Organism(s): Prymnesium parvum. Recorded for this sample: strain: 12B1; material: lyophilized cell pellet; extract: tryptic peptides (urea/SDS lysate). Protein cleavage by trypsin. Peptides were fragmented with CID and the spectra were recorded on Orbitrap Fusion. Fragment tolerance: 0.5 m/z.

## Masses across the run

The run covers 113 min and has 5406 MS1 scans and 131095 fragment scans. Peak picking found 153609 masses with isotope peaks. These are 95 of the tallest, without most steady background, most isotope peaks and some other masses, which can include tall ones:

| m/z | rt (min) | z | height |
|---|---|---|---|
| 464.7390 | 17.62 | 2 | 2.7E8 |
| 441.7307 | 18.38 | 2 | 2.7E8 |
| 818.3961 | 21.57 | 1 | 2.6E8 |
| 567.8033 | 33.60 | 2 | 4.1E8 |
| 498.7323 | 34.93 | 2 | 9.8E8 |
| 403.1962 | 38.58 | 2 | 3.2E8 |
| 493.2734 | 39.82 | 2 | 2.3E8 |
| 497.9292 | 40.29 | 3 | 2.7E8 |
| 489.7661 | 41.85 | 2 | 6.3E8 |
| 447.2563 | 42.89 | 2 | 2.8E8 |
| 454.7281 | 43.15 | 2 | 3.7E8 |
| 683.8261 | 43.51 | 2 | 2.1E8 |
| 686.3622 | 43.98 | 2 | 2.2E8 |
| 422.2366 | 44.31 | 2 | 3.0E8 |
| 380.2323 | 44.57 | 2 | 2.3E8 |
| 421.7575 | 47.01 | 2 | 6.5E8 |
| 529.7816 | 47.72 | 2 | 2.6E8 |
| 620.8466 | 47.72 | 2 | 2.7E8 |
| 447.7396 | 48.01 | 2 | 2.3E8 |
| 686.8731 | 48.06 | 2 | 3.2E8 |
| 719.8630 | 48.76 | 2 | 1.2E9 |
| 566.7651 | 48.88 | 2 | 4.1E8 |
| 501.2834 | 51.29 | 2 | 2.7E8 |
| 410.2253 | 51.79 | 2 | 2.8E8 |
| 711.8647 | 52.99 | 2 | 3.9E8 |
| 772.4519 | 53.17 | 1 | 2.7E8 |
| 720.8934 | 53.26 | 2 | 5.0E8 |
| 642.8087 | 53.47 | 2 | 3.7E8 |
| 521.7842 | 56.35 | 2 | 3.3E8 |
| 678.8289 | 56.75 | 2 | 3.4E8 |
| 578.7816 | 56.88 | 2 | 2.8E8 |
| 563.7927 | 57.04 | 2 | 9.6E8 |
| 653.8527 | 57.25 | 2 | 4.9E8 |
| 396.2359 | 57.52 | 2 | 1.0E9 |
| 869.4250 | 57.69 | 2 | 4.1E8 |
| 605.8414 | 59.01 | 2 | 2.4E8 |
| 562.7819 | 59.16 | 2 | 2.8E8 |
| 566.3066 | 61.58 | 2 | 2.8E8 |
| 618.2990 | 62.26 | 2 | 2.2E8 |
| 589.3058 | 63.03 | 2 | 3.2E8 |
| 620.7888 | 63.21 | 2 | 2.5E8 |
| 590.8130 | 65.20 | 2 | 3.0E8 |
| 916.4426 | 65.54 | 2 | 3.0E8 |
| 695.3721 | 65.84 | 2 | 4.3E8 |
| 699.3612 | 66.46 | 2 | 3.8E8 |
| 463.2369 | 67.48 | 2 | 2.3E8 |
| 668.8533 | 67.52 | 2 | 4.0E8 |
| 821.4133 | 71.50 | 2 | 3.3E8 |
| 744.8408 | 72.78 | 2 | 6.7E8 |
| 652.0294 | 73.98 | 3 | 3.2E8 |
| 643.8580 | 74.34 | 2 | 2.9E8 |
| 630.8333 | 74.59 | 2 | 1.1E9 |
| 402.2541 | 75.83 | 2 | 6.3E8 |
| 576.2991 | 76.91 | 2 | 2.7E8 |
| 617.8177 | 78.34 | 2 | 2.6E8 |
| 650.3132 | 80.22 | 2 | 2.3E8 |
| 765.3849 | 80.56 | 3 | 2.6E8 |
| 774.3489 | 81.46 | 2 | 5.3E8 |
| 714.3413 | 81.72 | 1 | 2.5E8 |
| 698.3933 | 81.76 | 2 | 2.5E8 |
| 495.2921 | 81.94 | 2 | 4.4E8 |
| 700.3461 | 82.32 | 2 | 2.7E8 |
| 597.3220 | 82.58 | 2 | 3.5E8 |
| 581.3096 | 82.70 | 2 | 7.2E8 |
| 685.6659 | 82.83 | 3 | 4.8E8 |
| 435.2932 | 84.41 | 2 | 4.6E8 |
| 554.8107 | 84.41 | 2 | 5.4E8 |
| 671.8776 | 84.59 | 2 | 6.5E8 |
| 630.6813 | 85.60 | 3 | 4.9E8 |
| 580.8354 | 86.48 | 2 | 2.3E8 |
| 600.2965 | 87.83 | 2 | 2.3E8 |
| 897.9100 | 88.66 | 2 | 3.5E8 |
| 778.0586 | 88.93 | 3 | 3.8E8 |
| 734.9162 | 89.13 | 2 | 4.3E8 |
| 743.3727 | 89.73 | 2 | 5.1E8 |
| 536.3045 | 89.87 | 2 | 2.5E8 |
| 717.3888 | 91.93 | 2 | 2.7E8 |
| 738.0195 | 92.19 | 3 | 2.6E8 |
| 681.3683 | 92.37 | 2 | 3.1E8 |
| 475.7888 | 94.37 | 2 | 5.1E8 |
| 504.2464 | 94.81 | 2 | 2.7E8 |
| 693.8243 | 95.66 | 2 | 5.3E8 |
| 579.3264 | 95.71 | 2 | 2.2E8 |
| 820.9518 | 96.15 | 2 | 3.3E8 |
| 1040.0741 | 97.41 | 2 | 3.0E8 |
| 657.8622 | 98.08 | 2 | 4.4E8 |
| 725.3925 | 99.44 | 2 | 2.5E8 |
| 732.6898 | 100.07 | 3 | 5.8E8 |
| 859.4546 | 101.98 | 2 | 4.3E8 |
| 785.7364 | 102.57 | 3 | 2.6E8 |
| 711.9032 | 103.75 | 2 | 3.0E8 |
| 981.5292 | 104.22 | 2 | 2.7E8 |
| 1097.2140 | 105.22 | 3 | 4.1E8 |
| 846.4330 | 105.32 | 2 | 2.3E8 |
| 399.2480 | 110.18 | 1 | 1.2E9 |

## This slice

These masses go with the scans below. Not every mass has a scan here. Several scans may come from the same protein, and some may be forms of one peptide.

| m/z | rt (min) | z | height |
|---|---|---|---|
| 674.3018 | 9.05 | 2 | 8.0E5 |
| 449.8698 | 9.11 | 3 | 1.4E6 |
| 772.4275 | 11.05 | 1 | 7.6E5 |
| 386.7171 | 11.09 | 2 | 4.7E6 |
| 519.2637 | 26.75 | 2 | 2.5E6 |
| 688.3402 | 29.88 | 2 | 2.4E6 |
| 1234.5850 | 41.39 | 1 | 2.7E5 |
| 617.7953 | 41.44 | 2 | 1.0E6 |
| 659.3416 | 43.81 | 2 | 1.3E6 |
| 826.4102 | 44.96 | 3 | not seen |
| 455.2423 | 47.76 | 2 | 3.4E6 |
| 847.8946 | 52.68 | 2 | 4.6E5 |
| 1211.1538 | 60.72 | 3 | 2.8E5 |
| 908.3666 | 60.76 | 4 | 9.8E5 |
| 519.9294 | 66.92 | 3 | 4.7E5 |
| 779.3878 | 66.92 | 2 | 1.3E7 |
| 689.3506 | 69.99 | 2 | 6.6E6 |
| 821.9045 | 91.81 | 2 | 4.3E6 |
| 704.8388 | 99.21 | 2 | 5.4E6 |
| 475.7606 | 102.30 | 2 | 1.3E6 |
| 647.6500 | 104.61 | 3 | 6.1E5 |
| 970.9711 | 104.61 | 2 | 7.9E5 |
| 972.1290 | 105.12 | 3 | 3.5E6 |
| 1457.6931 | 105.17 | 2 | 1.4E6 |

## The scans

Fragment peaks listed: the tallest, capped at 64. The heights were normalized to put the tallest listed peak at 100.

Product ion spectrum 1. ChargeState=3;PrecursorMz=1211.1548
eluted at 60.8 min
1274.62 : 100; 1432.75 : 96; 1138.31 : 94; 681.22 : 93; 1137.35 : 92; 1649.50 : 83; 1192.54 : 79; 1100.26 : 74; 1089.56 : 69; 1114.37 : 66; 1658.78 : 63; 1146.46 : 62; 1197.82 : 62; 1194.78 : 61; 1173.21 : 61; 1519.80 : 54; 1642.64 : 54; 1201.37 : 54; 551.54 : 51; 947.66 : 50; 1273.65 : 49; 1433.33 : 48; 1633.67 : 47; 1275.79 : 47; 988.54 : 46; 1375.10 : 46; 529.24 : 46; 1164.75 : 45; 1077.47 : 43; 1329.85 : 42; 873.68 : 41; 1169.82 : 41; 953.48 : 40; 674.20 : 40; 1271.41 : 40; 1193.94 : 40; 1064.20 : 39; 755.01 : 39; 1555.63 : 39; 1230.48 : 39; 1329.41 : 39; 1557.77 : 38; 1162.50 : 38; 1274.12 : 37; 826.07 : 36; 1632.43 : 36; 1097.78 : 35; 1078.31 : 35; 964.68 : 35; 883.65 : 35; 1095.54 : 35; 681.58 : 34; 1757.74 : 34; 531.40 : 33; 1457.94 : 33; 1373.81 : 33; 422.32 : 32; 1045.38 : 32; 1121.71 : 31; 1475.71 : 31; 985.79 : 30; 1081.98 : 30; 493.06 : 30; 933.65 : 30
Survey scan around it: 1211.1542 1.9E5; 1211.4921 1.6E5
Annotation: 422.32: y3 +C[Carbamidomethyl]DK; 681.22: y5 +C[Carbamidomethyl]V; 1114.37: y9; 1274.12: y22++; 1373.81: y24++ +AK; 1173.21: y31+++; 1642.64: b15; 1757.74: b16 +D; 1100.26: b20++; 1475.71: b27++; 1555.63: b28++ +C[Carbamidomethyl]; 933.65: y25-H2O+++
Shortlist:
1) ISLNEQEAAKPTC[Carbamidomethyl]EADC[Carbamidomethyl]SGHGTC[Carbamidomethyl]FNGDC[Carbamidomethyl]VC[Carbamidomethyl]DK with an M+1 precursor (90%)
Source protein: EGF-like domain-containing protein (AB1Y20_006974, A0AB34IZL3)

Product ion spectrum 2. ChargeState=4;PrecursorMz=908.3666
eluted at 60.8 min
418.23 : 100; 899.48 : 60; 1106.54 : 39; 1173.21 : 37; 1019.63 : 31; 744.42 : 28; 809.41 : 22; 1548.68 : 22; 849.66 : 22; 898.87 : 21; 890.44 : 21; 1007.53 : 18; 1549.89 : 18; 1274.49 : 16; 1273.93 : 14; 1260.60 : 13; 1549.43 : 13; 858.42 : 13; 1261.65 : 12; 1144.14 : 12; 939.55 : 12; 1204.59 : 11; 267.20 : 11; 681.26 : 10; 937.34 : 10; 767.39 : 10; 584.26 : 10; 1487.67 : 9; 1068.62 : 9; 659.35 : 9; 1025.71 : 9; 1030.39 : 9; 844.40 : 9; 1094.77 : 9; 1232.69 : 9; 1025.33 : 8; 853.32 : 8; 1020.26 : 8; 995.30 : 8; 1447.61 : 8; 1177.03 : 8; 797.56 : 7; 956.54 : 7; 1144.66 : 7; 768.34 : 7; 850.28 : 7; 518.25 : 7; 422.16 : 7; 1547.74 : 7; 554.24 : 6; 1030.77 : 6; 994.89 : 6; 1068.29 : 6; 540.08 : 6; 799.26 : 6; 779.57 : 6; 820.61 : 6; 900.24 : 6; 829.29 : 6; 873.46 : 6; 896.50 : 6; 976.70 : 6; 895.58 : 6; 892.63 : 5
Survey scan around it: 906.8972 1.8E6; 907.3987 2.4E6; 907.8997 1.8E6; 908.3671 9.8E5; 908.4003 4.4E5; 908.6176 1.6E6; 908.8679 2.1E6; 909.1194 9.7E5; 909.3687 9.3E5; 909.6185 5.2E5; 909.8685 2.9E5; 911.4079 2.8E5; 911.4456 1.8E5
Annotation: 422.16: y3 +C[Carbamidomethyl]DK; 681.26: y5 +C[Carbamidomethyl]V; 853.32: y7 +GD; 1274.49: y10 +C[Carbamidomethyl]FN; 937.34: y16++; 994.89: y17++ +D; 1030.39: y18++ +A; 1094.77: y19++ +E; 1273.93: y22++ +PTC[Carbamidomethyl]; 849.66: y22+++; 892.63: y23+++ +K; 1025.71: y27+++; 1068.62: y28+++ +E; 1106.54: y29+++ +N; 1144.14: y30+++ +L; 1173.21: y31+++ +S; 956.54: b9; 1019.63: y27-H2O+++
Shortlist:
1) ISLNEQEAAKPTC[Carbamidomethyl]EADC[Carbamidomethyl]SGHGTC[Carbamidomethyl]FNGDC[Carbamidomethyl]VC[Carbamidomethyl]DK (99%)
Source protein: EGF-like domain-containing protein (AB1Y20_006974, A0AB34IZL3)

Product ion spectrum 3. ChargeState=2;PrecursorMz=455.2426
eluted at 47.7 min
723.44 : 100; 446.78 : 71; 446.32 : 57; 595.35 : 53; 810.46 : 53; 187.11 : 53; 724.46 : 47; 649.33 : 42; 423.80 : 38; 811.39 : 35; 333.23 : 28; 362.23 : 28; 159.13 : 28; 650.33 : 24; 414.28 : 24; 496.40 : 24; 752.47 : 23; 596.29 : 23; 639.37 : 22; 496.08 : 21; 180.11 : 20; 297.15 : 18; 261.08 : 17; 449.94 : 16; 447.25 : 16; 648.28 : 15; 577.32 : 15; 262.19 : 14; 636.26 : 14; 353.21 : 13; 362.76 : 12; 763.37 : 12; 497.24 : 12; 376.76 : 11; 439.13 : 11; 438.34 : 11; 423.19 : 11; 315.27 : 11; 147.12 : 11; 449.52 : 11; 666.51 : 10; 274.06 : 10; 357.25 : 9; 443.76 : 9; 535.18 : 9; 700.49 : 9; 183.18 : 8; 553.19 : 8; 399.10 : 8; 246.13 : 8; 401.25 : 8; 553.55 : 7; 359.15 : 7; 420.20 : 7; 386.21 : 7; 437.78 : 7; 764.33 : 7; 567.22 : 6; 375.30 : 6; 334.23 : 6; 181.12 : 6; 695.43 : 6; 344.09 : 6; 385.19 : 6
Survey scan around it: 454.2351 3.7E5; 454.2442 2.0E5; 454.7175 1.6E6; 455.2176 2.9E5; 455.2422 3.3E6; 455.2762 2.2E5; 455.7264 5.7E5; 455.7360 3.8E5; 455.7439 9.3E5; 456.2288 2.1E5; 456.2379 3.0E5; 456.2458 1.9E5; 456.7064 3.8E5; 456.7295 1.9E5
Annotation: 147.12: y1 +K; 333.23: y2 +W; 496.40: y3 +Y; 595.35: y4 +V; 723.44: y5 +Q; 362.23: y5++; 810.46: y6 +S; 187.11: b2 +VS; 315.27: b3 +Q; 414.28: b4 +V; 577.32: b5 +Y; 763.37: b6 +W; 297.15: b3-H2O; 386.21: a4; 446.32: p-H2O++; 596.29: y4 iso1; 724.46: y5 iso1; 764.33: b6 iso1; 811.39: y6 iso1
Shortlist:
1) VSQVYWK (90%)
Source protein: Annexin (AB1Y20_001796, A0AB34KEK0)

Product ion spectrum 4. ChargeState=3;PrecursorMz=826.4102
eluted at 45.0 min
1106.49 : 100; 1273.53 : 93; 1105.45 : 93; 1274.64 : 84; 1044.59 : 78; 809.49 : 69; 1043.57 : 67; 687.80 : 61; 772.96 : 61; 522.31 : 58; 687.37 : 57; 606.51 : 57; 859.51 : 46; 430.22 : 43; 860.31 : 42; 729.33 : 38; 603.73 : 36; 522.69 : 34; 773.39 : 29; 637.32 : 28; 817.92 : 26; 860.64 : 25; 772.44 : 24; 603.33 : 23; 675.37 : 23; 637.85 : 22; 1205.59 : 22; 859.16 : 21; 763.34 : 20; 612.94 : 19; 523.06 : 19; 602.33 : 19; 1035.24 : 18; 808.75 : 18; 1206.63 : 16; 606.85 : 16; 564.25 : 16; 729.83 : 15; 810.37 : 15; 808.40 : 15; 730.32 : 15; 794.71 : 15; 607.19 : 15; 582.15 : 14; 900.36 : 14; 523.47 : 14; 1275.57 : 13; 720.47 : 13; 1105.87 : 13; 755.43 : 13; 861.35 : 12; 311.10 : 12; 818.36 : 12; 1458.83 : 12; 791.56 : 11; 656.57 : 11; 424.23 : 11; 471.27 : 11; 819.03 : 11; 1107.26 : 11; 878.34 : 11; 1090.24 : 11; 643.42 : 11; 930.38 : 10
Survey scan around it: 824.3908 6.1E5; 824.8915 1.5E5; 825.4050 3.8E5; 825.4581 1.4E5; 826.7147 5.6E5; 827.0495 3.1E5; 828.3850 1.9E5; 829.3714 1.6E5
Annotation: none made
Shortlist: unknown

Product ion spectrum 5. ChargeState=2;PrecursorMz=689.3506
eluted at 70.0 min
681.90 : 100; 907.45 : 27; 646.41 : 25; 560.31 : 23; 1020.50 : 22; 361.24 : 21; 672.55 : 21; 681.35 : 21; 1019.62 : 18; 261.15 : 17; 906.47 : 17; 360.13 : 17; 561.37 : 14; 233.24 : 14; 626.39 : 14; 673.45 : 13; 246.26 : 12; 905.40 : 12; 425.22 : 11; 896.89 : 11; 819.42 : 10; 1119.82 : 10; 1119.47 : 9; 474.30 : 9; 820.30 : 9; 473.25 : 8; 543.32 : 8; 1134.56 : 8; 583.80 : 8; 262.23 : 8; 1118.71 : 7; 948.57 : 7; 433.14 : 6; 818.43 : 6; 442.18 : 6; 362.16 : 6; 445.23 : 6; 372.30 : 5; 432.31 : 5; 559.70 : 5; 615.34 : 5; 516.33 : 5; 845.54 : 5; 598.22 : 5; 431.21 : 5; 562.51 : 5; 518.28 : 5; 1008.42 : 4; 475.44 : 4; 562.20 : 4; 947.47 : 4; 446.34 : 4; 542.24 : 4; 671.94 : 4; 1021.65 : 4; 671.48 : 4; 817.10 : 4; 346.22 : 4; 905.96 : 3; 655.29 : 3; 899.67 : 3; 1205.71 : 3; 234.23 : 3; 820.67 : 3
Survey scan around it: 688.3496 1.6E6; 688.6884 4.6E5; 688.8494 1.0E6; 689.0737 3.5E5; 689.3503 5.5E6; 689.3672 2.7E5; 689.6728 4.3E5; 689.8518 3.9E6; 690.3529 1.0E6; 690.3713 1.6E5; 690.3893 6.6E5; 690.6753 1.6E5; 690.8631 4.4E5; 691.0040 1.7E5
Annotation: 246.26: y2 +AR; 361.24: y3 +D; 432.31: y4 +A; 905.40: y8; 261.15: b2 +FI; 360.13: b3 +V; 473.25: b4 +L; 233.24: a2; 445.23: a4; 543.32: y5-NH3 or b5-NH3; 560.31: y5 or b5; 362.16: y3 iso1
Shortlist:
1) FIVLSEEQADAR (99%)
Source protein: Annexin (AB1Y20_001796, A0AB34KEK0)

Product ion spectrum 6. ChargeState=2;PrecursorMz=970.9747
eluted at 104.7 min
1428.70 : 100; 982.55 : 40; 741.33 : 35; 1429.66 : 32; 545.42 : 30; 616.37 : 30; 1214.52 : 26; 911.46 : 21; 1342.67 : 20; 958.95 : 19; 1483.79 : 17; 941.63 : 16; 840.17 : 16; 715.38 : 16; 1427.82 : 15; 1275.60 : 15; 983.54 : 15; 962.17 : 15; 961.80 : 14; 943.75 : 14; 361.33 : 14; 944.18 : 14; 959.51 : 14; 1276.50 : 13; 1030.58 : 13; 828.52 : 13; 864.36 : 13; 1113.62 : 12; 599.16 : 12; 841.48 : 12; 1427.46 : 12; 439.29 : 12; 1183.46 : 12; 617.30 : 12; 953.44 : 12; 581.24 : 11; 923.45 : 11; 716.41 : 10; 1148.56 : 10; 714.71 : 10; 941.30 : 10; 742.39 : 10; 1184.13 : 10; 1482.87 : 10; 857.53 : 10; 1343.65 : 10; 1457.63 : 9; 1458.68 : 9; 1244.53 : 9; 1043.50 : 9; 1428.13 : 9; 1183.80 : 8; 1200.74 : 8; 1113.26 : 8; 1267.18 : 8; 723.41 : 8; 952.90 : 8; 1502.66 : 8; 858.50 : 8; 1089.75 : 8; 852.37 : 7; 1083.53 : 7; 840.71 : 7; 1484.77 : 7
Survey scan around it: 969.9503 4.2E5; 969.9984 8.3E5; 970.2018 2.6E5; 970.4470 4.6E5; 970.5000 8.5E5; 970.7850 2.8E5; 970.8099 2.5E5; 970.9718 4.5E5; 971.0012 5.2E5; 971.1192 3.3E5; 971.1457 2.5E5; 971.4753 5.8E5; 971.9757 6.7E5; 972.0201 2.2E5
Annotation: 439.29: y3 +YEK; 581.24: y5 +AA; 741.33: y6 +C[Carbamidomethyl]; 911.46: y8 +AV; 982.55: y9 +A; 1113.62: y10 +M; 1214.52: y11 +T; 1342.67: y13 +GA; 1457.63: y14 +D; 828.52: b9; 959.51: b10 +M; 1030.58: b11 +A; 1200.74: b13 +AV; 1502.66: b16 +C[Carbamidomethyl]AA; 723.41: y6-H2O; 1083.53: b12-H2O; 962.17: p-H2O++; 742.39: y6 iso1; 983.54: y9 iso1; 1343.65: y13 iso1; 1458.68: y14 iso1
Shortlist:
1) LLSGLDGATMAAVC[Carbamidomethyl]AAYEK (99%)
Source protein: Annexin (AB1Y20_001796, A0AB34KEK0)

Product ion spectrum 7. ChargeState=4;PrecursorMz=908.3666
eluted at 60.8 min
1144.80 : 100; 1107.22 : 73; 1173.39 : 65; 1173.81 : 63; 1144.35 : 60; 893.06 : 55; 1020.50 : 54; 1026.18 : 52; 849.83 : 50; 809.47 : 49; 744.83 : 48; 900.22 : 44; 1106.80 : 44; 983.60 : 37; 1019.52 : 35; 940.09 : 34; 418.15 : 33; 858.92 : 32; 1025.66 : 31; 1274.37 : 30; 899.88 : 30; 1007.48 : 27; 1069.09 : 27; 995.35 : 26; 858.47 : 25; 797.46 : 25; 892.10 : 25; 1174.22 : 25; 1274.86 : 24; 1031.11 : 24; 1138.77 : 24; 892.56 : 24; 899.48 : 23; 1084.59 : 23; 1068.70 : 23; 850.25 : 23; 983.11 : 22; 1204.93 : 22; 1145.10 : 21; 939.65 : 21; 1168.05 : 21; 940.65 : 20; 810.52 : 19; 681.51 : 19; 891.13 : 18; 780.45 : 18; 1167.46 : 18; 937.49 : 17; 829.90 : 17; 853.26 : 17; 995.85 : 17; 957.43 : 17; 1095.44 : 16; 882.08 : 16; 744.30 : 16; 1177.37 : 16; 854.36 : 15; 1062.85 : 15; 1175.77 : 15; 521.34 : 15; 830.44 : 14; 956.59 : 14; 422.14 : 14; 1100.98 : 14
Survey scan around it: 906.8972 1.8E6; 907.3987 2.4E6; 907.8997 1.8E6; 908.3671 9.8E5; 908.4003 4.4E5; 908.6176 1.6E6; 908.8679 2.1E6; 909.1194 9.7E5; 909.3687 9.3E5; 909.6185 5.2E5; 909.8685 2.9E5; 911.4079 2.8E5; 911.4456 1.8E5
The same precursor as scan 2 and at about the same time. Recurring here: scan 2's y17++, y22+++, y23+++, y27+++, y28+++, y29+++, y30+++ and y31+++.
Annotation: 422.14: y3 +C[Carbamidomethyl]DK; 521.34: y4 +V; 853.26: y7 +GDC[Carbamidomethyl]; 1274.37: y10 +C[Carbamidomethyl]FN; 937.49: y16++; 995.35: y17++ +D; 849.83: y22+++; 892.56: y23+++ +K; 1025.66: y27+++; 1068.70: y28+++ +E; 1106.80: y29+++ +N; 1144.35: y30+++ +L; 1173.39: y31+++ +S; 956.59: b9; 1084.59: b10 +K; 797.46: b7-NH3
Shortlist:
1) ISLNEQEAAKPTC[Carbamidomethyl]EADC[Carbamidomethyl]SGHGTC[Carbamidomethyl]FNGDC[Carbamidomethyl]VC[Carbamidomethyl]DK (99%)
Source protein: EGF-like domain-containing protein (AB1Y20_006974, A0AB34IZL3)

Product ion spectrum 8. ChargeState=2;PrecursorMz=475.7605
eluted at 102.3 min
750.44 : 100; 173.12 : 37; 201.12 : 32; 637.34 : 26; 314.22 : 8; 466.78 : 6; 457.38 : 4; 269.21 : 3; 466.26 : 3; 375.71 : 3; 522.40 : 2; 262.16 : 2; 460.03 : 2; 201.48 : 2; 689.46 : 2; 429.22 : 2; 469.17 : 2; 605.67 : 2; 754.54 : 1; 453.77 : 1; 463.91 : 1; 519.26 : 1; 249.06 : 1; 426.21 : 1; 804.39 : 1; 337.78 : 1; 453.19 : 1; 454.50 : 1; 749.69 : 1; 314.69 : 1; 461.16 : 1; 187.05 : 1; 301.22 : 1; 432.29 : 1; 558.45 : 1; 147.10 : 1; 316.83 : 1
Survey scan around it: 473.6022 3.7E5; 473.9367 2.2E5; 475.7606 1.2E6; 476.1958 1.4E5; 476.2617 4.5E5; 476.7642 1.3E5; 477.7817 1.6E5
Annotation: 262.16: y2 +DK; 522.40: y4 +FL; 637.34: y5 +D; 750.44: y6 +I; 375.71: y6++; 201.12: b2 +SL; 314.22: b3 +I; 173.12: a2; 466.78: p-H2O++
Shortlist:
1) SLIDFLDK (99%)
Source protein: Annexin (AB1Y20_001796, A0AB34KEK0)

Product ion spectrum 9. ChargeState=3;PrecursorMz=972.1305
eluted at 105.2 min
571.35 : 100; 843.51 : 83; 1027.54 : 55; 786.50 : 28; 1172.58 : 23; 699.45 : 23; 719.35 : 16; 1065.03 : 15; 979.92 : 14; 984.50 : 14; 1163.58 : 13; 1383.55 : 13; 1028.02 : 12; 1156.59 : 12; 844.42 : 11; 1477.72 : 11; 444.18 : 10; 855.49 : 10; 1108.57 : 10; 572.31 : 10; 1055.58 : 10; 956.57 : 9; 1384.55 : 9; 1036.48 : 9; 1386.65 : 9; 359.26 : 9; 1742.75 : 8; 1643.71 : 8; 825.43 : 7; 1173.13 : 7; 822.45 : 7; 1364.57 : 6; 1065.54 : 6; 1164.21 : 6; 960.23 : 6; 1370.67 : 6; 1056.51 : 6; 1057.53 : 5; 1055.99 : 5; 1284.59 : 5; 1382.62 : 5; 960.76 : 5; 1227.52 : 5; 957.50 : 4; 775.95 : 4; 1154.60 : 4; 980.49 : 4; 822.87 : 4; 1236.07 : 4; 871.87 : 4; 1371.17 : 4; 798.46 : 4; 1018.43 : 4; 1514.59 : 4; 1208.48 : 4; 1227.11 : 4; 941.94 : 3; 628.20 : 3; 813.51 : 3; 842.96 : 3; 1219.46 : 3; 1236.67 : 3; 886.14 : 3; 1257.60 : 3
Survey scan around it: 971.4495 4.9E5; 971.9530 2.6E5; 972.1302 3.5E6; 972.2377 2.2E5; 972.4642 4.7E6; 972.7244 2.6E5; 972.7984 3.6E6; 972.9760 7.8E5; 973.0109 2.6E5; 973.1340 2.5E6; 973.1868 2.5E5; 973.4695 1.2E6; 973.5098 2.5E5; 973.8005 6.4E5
Annotation: 359.26: y3 +ALR; 571.35: y5 +PD; 699.45: y6 +Q; 786.50: y7 +S; 843.51: y8 +G; 956.57: y9 +L; 1236.07: y24++; 444.18: b4; 628.20: b6 +PS; 855.49: b9 +GGL; 984.50: b10 +E; 1055.58: b11 +A; 1156.59: b12 +T; 1257.60: b13 +T; 1386.65: b14 +E; 1643.71: b16 +QE; 822.45: b16++; 1742.75: b17 +V; 979.92: b19++ +DT; 1036.48: b20++ +L; 1065.03: b21++ +G; 1108.57: b22++ +S; 1370.67: b27++; 825.43: y8-H2O; 1154.60: y11-H2O; 1227.11: y24-H2O++; 813.51: b16-H2O++; 1055.99: b21-H2O++; 1163.58: b23-H2O++; 1027.54: b20-H2O++ or a11; 1172.58: y11 or b23++; 572.31: y5 iso1; 844.42: y8 iso1; 957.50: y9 iso1
Shortlist:
1) SLQDPSGGLEATTEQEVDTLGSQPDALR (99%)
Source protein: Annexin (AB1Y20_001796, A0AB34KEK0)

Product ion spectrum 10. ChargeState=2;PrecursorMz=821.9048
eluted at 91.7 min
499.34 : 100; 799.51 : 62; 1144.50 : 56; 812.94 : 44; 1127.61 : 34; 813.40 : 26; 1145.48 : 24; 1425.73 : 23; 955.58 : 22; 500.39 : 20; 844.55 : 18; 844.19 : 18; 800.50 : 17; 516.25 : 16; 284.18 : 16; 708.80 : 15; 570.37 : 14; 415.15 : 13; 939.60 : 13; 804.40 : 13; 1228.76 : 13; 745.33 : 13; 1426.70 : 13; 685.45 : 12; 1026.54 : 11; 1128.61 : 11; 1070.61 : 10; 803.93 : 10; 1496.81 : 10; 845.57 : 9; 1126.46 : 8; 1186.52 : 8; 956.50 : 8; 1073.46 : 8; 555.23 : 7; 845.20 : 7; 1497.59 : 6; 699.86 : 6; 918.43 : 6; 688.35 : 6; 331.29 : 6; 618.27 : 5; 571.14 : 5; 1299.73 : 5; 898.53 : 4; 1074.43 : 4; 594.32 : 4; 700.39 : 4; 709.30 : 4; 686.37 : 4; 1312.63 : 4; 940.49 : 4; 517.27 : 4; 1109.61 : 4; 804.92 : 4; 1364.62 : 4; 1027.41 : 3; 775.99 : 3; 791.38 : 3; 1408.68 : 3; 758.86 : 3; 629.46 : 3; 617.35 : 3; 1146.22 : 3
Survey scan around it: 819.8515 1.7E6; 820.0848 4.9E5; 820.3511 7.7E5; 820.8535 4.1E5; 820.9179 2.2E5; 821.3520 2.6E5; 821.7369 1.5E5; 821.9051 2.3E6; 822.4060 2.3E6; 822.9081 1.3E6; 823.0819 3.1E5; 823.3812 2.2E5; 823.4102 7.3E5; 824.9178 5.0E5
Annotation: 594.32: y4; 939.60: y7 +PTF; 1026.54: y8 +S; 1186.52: y9 +C[Carbamidomethyl]; 1299.73: y10 +L; 699.86: y11++ +V; 617.35: b5; 1312.63: a11; 812.94: p-H2O++; 940.49: y7 iso1; 1027.41: y8 iso1
Shortlist:
1) MLVLC[Carbamidomethyl]SPTFYQQR (90%)
Source protein: Uncharacterized protein (AB1Y20_010262, A0AB34K8E2)

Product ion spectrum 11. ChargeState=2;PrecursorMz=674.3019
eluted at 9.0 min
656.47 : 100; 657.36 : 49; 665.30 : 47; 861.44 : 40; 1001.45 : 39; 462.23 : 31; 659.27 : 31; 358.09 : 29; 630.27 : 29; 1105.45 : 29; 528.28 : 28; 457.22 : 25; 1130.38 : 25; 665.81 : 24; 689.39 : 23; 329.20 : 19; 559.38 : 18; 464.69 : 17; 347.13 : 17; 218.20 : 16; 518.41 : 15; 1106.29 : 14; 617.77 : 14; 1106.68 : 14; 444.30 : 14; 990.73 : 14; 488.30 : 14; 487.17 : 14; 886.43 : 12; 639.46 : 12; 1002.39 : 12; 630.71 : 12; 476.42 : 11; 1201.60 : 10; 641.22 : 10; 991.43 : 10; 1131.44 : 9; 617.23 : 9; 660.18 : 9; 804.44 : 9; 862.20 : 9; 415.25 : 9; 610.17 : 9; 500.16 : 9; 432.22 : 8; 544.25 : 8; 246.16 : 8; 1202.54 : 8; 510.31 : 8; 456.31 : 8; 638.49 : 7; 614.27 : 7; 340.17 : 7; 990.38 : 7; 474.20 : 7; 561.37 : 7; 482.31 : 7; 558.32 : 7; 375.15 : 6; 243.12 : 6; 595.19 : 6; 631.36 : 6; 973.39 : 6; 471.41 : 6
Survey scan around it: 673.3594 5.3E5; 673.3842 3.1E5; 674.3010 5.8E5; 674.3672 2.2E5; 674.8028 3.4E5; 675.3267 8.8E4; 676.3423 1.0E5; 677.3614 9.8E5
Annotation: 218.20: y2 +AK; 347.13: y3 +E; 462.23: y4 +D; 561.37: y5 +V; 689.39: y6 +Q; 804.44: y7 +D; 861.44: y8 +G; 990.38: y9 +E; 1105.45: y10 +D; 617.23: y11++ +K; 243.12: b3 +GGK; 358.09: b4 +D; 487.17: b5 +E; 544.25: b6 +G; 659.27: b7 +D; 886.43: b9 +QV; 1001.45: b10 +D; 1130.38: b11 +E; 1201.60: b12 +A; 329.20: y3-H2O; 340.17: b4-H2O; 641.22: b7-H2O; 665.30: p-H2O++; 660.18: b7 iso1; 1002.39: b10 iso1; 1106.29: y10 iso1; 1131.44: b11 iso1; 1202.54: b12 iso1
Shortlist:
1) GGKDEGDQVDEAK (99%)
Source protein: Annexin (AB1Y20_001796, A0AB34KEK0)

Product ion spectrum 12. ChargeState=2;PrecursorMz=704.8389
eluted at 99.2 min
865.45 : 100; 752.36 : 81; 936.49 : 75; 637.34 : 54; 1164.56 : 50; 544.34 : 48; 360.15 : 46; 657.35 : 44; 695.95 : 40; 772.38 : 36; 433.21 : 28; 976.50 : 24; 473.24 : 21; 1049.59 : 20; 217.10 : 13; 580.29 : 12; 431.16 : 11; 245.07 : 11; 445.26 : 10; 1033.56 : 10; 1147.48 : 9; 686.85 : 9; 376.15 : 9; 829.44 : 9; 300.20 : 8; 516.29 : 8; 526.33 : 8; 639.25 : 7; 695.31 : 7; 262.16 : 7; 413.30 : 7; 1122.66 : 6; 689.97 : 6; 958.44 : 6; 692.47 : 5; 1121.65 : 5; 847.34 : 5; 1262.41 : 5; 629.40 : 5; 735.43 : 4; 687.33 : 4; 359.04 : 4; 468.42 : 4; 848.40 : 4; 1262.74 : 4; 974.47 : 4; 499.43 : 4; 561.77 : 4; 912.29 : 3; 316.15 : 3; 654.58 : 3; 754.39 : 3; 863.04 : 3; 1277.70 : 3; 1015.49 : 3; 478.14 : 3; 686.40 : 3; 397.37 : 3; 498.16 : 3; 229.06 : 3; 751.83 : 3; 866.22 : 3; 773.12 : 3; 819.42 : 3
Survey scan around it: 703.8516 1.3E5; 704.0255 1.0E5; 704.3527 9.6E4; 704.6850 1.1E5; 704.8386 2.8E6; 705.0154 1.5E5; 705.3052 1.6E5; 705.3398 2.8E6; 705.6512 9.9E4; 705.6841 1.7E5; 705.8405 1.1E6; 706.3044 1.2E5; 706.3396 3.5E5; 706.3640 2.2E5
Annotation: 262.16: y2 +DK; 376.15: y3 +N; 433.21: y4 +G; 580.29: y5 +F; 637.34: y6 +G; 752.36: y7 +D; 865.45: y8 +L; 936.49: y9 +A; 1049.59: y10 +L; 1164.56: y11 +D; 1277.70: y12 +L; 245.07: b2 +ML; 360.15: b3 +D; 473.24: b4 +L; 544.34: b5 +A; 657.35: b6 +L; 772.38: b7 +D; 829.44: b8 +G; 976.50: b9 +F; 1033.56: b10 +G; 1147.48: b11 +N; 847.34: y8-H2O; 526.33: b5-H2O; 754.39: b7-H2O; 958.44: b9-H2O; 1015.49: b10-H2O; 217.10: a2; 445.26: a4; 516.29: a5; 629.40: a6; 695.95: p-H2O++
Shortlist:
1) MLDLALDGFGNDK (99%)
Source protein: Annexin (AB1Y20_001796, A0AB34KEK0)

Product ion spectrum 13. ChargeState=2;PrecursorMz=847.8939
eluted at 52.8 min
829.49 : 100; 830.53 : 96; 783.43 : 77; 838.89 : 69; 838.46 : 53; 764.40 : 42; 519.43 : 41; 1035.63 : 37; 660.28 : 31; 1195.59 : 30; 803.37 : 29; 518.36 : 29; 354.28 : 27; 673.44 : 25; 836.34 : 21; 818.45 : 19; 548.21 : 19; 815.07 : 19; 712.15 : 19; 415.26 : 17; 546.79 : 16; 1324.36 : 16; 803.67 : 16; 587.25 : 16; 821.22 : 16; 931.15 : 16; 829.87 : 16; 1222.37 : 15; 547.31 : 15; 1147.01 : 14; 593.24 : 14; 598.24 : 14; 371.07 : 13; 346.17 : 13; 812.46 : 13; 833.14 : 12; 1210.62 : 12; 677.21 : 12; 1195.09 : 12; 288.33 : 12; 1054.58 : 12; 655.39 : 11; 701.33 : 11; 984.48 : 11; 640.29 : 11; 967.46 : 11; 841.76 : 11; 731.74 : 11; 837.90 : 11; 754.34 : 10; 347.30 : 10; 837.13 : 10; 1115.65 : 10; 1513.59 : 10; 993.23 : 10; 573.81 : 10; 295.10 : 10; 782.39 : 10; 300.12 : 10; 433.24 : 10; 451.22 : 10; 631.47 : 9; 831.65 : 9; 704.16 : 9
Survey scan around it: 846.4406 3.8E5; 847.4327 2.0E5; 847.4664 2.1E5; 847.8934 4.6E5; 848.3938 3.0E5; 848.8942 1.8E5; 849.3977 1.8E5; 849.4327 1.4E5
Annotation: 347.30: y3 +SLK; 764.40: y7; 1035.63: y10 +GTL; 518.36: y10++; 1195.59: y11 +C[Carbamidomethyl]; 598.24: y11++; 812.46: y15++; 371.07: b4; 660.28: b6 +EC[Carbamidomethyl]; 818.45: b8 +GT; 838.89: p-H2O++
Shortlist:
1) AAEVEC[Carbamidomethyl]GTLSNESSLK (99%)
Source protein: NB-ARC domain-containing protein (AB1Y20_001719, A0AB34K8K5)

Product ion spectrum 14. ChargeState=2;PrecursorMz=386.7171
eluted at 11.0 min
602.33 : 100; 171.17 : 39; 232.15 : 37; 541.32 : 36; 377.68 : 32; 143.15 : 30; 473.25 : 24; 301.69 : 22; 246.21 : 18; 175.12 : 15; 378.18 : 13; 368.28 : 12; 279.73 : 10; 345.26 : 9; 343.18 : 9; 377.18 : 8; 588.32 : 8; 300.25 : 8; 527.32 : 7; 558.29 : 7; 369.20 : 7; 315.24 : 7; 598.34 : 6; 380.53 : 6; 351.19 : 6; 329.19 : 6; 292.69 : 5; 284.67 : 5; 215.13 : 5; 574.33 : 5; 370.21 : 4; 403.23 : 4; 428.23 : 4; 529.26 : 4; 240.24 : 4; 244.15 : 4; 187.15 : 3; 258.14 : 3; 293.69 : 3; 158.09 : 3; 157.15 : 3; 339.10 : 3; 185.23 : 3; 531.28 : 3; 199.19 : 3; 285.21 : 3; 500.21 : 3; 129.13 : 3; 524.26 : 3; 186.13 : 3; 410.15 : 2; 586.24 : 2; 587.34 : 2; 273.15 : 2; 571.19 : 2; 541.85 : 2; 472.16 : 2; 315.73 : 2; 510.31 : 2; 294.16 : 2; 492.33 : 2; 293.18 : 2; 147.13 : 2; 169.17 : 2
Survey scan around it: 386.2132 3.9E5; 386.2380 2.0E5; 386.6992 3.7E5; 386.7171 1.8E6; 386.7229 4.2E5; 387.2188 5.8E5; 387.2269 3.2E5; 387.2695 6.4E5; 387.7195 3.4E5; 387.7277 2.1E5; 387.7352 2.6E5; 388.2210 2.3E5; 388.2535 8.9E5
Annotation: 175.12: y1 +R; 246.21: y2 +A; 345.26: y3 +V; 473.25: y4 +Q; 602.33: y5 +E; 301.69: y5++; 171.17: b2 +AV; 300.25: b3 +E; 428.23: b4 +Q; 527.32: b5 +V; 598.34: b6 +A; 157.15: y1-H2O; 158.09: y1-NH3; 510.31: b5-NH3; 143.15: a2; 377.68: p-H2O++
Shortlist:
1) AVEQVAR (99%)
Source protein: Annexin (AB1Y20_001796, A0AB34KEK0)

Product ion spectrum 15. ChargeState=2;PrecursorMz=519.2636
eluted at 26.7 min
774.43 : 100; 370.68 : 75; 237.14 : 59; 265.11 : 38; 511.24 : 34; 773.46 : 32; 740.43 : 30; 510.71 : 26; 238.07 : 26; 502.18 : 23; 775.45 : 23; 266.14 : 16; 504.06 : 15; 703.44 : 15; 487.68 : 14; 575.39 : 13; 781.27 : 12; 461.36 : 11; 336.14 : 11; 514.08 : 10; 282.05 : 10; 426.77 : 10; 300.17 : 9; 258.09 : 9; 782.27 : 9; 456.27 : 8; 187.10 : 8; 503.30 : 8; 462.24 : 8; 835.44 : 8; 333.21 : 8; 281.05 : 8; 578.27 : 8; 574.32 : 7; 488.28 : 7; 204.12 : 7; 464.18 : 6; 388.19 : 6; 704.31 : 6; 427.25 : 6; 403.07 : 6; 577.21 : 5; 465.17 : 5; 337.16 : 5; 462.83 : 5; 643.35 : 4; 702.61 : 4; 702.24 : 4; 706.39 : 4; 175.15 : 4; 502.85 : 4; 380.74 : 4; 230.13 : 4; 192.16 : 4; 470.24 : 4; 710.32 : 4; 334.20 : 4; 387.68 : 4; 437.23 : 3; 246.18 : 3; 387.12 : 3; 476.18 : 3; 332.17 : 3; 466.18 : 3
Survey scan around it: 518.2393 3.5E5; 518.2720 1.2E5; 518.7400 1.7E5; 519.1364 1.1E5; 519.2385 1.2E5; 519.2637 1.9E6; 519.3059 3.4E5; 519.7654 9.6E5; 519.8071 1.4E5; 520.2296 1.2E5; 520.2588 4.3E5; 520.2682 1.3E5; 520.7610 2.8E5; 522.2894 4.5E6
Annotation: 204.12: y2 +GK; 333.21: y3 +E; 461.36: y4 +Q; 574.32: y5 +I; 773.46: y7 +AQ; 265.11: b2 +TY; 336.14: b3 +A; 464.18: b4 +Q; 577.21: b5 +I; 187.10: y2-NH3; 237.14: a2; 511.24: p-NH3++
Shortlist:
1) TYAQIQEGK (99%)
Source protein: Annexin (AB1Y20_001796, A0AB34KEK0)

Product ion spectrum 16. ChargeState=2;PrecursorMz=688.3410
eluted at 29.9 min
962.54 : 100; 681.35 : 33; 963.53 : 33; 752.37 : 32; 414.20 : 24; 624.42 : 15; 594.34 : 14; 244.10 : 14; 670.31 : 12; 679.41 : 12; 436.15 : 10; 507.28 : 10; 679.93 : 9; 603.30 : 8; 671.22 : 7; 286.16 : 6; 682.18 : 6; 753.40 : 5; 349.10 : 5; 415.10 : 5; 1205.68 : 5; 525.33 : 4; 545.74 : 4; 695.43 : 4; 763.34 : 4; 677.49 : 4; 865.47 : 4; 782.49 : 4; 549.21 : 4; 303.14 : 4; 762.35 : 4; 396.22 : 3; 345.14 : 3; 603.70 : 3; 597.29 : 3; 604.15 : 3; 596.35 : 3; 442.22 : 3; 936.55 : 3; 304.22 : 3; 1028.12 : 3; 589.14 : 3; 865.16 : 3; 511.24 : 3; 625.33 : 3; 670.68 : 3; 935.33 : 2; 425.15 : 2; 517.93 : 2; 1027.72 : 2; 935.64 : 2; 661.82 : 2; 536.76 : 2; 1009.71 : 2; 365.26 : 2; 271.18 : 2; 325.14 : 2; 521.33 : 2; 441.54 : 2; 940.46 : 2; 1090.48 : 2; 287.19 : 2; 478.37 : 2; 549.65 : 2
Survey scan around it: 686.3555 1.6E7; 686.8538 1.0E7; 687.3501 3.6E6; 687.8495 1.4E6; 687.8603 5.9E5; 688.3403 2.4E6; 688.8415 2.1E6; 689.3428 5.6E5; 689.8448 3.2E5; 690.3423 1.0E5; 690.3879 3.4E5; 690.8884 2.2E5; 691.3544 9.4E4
Annotation: 349.10: y3 +SSR; 436.15: y4 +S; 507.28: y5 +A; 594.34: y6 +S; 681.35: y7 +S; 752.37: y8 +A; 865.47: y9 +I; 962.54: y10 +P; 1205.68: y12 +DQ; 603.30: y12++; 286.16: b3 +AVD; 414.20: b4 +Q; 511.24: b5 +P; 624.42: b6 +I; 695.43: b7 +A; 782.49: b8 +S; 940.46: b10 +SA; 244.10: y2-H2O; 396.22: b4-H2O; 596.35: a6; 679.41: p-H2O++; 415.10: b4 iso1; 625.33: b6 iso1; 682.18: y7 iso1; 753.40: y8 iso1; 963.53: y10 iso1
Shortlist:
1) AVDQPIASSASSSR (99%)
Source protein: Uncharacterized protein (AB1Y20_010262, A0AB34K8E2)

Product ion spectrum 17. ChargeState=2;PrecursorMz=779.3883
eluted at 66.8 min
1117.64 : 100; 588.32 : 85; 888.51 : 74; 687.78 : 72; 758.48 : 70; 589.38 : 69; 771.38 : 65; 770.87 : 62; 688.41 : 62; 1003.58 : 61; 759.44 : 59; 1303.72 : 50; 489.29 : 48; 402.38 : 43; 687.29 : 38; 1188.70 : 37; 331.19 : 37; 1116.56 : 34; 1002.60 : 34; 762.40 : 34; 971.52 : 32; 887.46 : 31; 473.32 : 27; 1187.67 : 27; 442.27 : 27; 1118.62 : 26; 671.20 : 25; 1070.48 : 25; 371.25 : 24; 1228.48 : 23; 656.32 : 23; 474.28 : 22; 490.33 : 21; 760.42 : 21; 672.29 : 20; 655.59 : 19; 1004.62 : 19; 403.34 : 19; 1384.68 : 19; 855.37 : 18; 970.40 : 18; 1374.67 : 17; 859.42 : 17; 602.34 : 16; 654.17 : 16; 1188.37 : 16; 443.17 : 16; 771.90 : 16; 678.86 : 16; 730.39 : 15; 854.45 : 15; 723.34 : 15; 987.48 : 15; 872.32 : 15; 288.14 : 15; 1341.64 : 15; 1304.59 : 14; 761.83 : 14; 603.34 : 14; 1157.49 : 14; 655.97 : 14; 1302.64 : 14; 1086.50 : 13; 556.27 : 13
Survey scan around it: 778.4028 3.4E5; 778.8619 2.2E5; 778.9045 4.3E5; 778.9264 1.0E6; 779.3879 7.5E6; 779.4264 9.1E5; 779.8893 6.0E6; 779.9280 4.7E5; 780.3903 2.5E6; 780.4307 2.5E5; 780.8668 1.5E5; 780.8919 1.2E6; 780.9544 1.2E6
Annotation: 331.19: y3 +LAK; 402.38: y4 +A; 473.32: y5 +A; 588.32: y6 +D; 687.29: y7 +V; 758.48: y8 +A; 887.46: y9 +E; 1002.60: y10 +D; 1116.56: y11 +N; 1187.67: y12 +A; 1302.64: y13 +D; 371.25: b4; 442.27: b5 +A; 556.27: b6 +N; 671.20: b7 +D; 970.40: b10 +EAV; 654.17: b7-NH3; 854.45: b9-NH3; 771.38: p-NH3++
Shortlist:
1) LAADANDEAVDAALAK (99%)
Source protein: Annexin (AB1Y20_001796, A0AB34KEK0)

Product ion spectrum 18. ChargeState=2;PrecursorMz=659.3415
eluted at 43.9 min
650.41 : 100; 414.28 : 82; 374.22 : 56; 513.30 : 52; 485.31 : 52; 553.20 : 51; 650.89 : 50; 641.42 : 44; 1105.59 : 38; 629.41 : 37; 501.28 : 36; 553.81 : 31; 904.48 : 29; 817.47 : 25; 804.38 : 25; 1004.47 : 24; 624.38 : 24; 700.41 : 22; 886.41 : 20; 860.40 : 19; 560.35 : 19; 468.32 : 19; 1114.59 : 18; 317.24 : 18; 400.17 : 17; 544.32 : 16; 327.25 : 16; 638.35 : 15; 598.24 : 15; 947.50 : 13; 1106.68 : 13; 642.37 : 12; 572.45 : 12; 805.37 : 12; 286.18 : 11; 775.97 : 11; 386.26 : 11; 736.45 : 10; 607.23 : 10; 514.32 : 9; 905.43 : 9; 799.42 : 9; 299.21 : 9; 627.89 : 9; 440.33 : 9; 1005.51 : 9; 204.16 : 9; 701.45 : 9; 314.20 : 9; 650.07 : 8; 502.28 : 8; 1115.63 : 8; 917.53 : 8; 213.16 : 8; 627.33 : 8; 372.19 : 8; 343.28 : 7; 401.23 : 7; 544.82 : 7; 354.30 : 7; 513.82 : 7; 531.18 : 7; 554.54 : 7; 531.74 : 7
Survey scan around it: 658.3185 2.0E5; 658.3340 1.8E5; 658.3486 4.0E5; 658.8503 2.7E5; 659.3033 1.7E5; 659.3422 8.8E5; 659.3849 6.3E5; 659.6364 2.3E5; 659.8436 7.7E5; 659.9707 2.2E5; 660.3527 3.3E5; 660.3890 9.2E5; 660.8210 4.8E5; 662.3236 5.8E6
Annotation: 204.16: y2 +GK; 317.24: y3 +I; 414.28: y4 +P; 501.28: y5 +S; 572.45: y6 +A; 629.41: y7 +G; 700.41: y8 +A; 860.40: y9 +C[Carbamidomethyl]; 947.50: y10 +S; 1004.47: y11 +G; 1105.59: y12 +T; 553.20: y12++; 213.16: b2 +VL; 314.20: b3 +T; 817.47: b9; 904.48: b10 +S; 1114.59: b12 +PI; 299.21: y3-H2O; 354.30: b4-NH3; 440.33: b5-H2O; 799.42: b9-H2O; 886.41: b10-H2O; 286.18: a3; 343.28: a4; 650.41: p-H2O++; 502.28: y5 iso1; 701.45: y8 iso1; 905.43: b10 iso1; 1005.51: y11 iso1; 1106.68: y12 iso1; 1115.63: b12 iso1
Shortlist:
1) VLTGSC[Carbamidomethyl]AGASPIGK (99%)
Source protein: Major facilitator superfamily (MFS) profile domain-containing protein (AB1Y20_022137, A0AB34JIM5)

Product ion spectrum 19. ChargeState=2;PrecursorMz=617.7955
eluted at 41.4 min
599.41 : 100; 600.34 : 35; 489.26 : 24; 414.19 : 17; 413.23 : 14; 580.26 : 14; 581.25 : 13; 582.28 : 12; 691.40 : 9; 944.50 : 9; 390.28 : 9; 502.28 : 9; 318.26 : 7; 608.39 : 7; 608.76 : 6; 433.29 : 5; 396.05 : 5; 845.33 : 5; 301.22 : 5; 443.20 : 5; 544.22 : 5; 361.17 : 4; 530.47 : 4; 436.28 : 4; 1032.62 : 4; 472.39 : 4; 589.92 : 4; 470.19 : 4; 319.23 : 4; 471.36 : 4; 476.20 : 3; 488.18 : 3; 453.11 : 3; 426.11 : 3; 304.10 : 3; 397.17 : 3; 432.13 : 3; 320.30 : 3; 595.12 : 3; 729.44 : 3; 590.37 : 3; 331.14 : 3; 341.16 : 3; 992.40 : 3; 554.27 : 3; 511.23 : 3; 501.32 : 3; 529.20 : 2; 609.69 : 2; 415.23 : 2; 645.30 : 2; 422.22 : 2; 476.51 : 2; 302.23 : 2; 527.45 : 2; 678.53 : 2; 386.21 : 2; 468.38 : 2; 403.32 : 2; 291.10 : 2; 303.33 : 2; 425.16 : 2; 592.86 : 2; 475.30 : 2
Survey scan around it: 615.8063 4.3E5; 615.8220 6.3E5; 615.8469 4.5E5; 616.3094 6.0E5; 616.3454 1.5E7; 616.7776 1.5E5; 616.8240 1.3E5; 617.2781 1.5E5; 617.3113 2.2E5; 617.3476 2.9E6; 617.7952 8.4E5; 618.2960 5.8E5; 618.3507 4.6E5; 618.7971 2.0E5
Annotation: 291.10: y4; 390.28: y5 +V; 489.26: y6 +V; 590.37: y7 +T; 691.40: y8 +T; 544.22: b6; 645.30: b7 +T; 845.33: b9 +TV; 944.50: b10 +V
Shortlist:
1) TANEGATTVVSGAG (90%)
Source protein: Uncharacterized protein (AB1Y20_010262, A0AB34K8E2)

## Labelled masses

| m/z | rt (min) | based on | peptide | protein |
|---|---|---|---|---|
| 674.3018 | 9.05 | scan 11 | GGKDEGDQVDEAK | Annexin (A0AB34KEK0) |
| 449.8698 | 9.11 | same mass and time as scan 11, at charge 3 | GGKDEGDQVDEAK | Annexin (A0AB34KEK0) |
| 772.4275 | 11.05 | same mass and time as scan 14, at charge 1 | AVEQVAR | Annexin (A0AB34KEK0) |
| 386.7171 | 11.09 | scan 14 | AVEQVAR | Annexin (A0AB34KEK0) |
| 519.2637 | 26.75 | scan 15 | TYAQIQEGK | Annexin (A0AB34KEK0) |
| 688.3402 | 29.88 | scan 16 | AVDQPIASSASSSR | Uncharacterized protein (A0AB34K8E2) |
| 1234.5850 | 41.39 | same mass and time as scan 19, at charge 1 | TANEGATTVVSGAG | Uncharacterized protein (A0AB34K8E2) |
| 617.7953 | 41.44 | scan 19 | TANEGATTVVSGAG | Uncharacterized protein (A0AB34K8E2) |
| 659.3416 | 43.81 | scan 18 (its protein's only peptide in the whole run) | VLTGSC[Carbamidomethyl]AGASPIGK | Major facilitator superfamily (MFS) profile domain-containing protein (A0AB34JIM5) (rests on one peptide) |
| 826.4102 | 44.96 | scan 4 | unassigned | - |
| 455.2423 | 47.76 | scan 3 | VSQVYWK | Annexin (A0AB34KEK0) |
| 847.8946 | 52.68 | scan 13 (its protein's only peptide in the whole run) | AAEVEC[Carbamidomethyl]GTLSNESSLK | NB-ARC domain-containing protein (A0AB34K8K5) (rests on one peptide) |
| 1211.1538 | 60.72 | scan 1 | ISLNEQEAAKPTC[Carbamidomethyl]EADC[Carbamidomethyl]SGHGTC[Carbamidomethyl]FNGDC[Carbamidomethyl]VC[Carbamidomethyl]DK with an M+1 precursor | EGF-like domain-containing protein (A0AB34IZL3) |
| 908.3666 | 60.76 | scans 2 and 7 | ISLNEQEAAKPTC[Carbamidomethyl]EADC[Carbamidomethyl]SGHGTC[Carbamidomethyl]FNGDC[Carbamidomethyl]VC[Carbamidomethyl]DK | EGF-like domain-containing protein (A0AB34IZL3) |
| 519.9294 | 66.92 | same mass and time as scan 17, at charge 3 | LAADANDEAVDAALAK | Annexin (A0AB34KEK0) |
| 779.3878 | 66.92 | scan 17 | LAADANDEAVDAALAK | Annexin (A0AB34KEK0) |
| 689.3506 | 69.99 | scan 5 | FIVLSEEQADAR | Annexin (A0AB34KEK0) |
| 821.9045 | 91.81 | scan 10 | MLVLC[Carbamidomethyl]SPTFYQQR | Uncharacterized protein (A0AB34K8E2) |
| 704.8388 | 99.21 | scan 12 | MLDLALDGFGNDK | Annexin (A0AB34KEK0) |
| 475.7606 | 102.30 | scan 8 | SLIDFLDK | Annexin (A0AB34KEK0) |
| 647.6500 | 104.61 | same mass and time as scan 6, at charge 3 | LLSGLDGATMAAVC[Carbamidomethyl]AAYEK | Annexin (A0AB34KEK0) |
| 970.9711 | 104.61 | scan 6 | LLSGLDGATMAAVC[Carbamidomethyl]AAYEK | Annexin (A0AB34KEK0) |
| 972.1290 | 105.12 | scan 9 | SLQDPSGGLEATTEQEVDTLGSQPDALR | Annexin (A0AB34KEK0) |
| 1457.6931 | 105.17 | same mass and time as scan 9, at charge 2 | SLQDPSGGLEATTEQEVDTLGSQPDALR | Annexin (A0AB34KEK0) |

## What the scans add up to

- Scans 3, 5, 6, 8, 9, 11, 12, 14, 15 and 17: 10 peptides of Annexin (AB1Y20_001796, A0AB34KEK0). These scans cover residues 187-195, 205-212, 231-250, 343-361, 389-416, 470-476, 500-524 and 579-594 of its 957 residues.
- Scans 10, 16 and 19: 3 peptides of Uncharacterized protein (AB1Y20_010262, A0AB34K8E2). These scans cover residues 74-87, 318-330 and 637-650 of its 650 residues.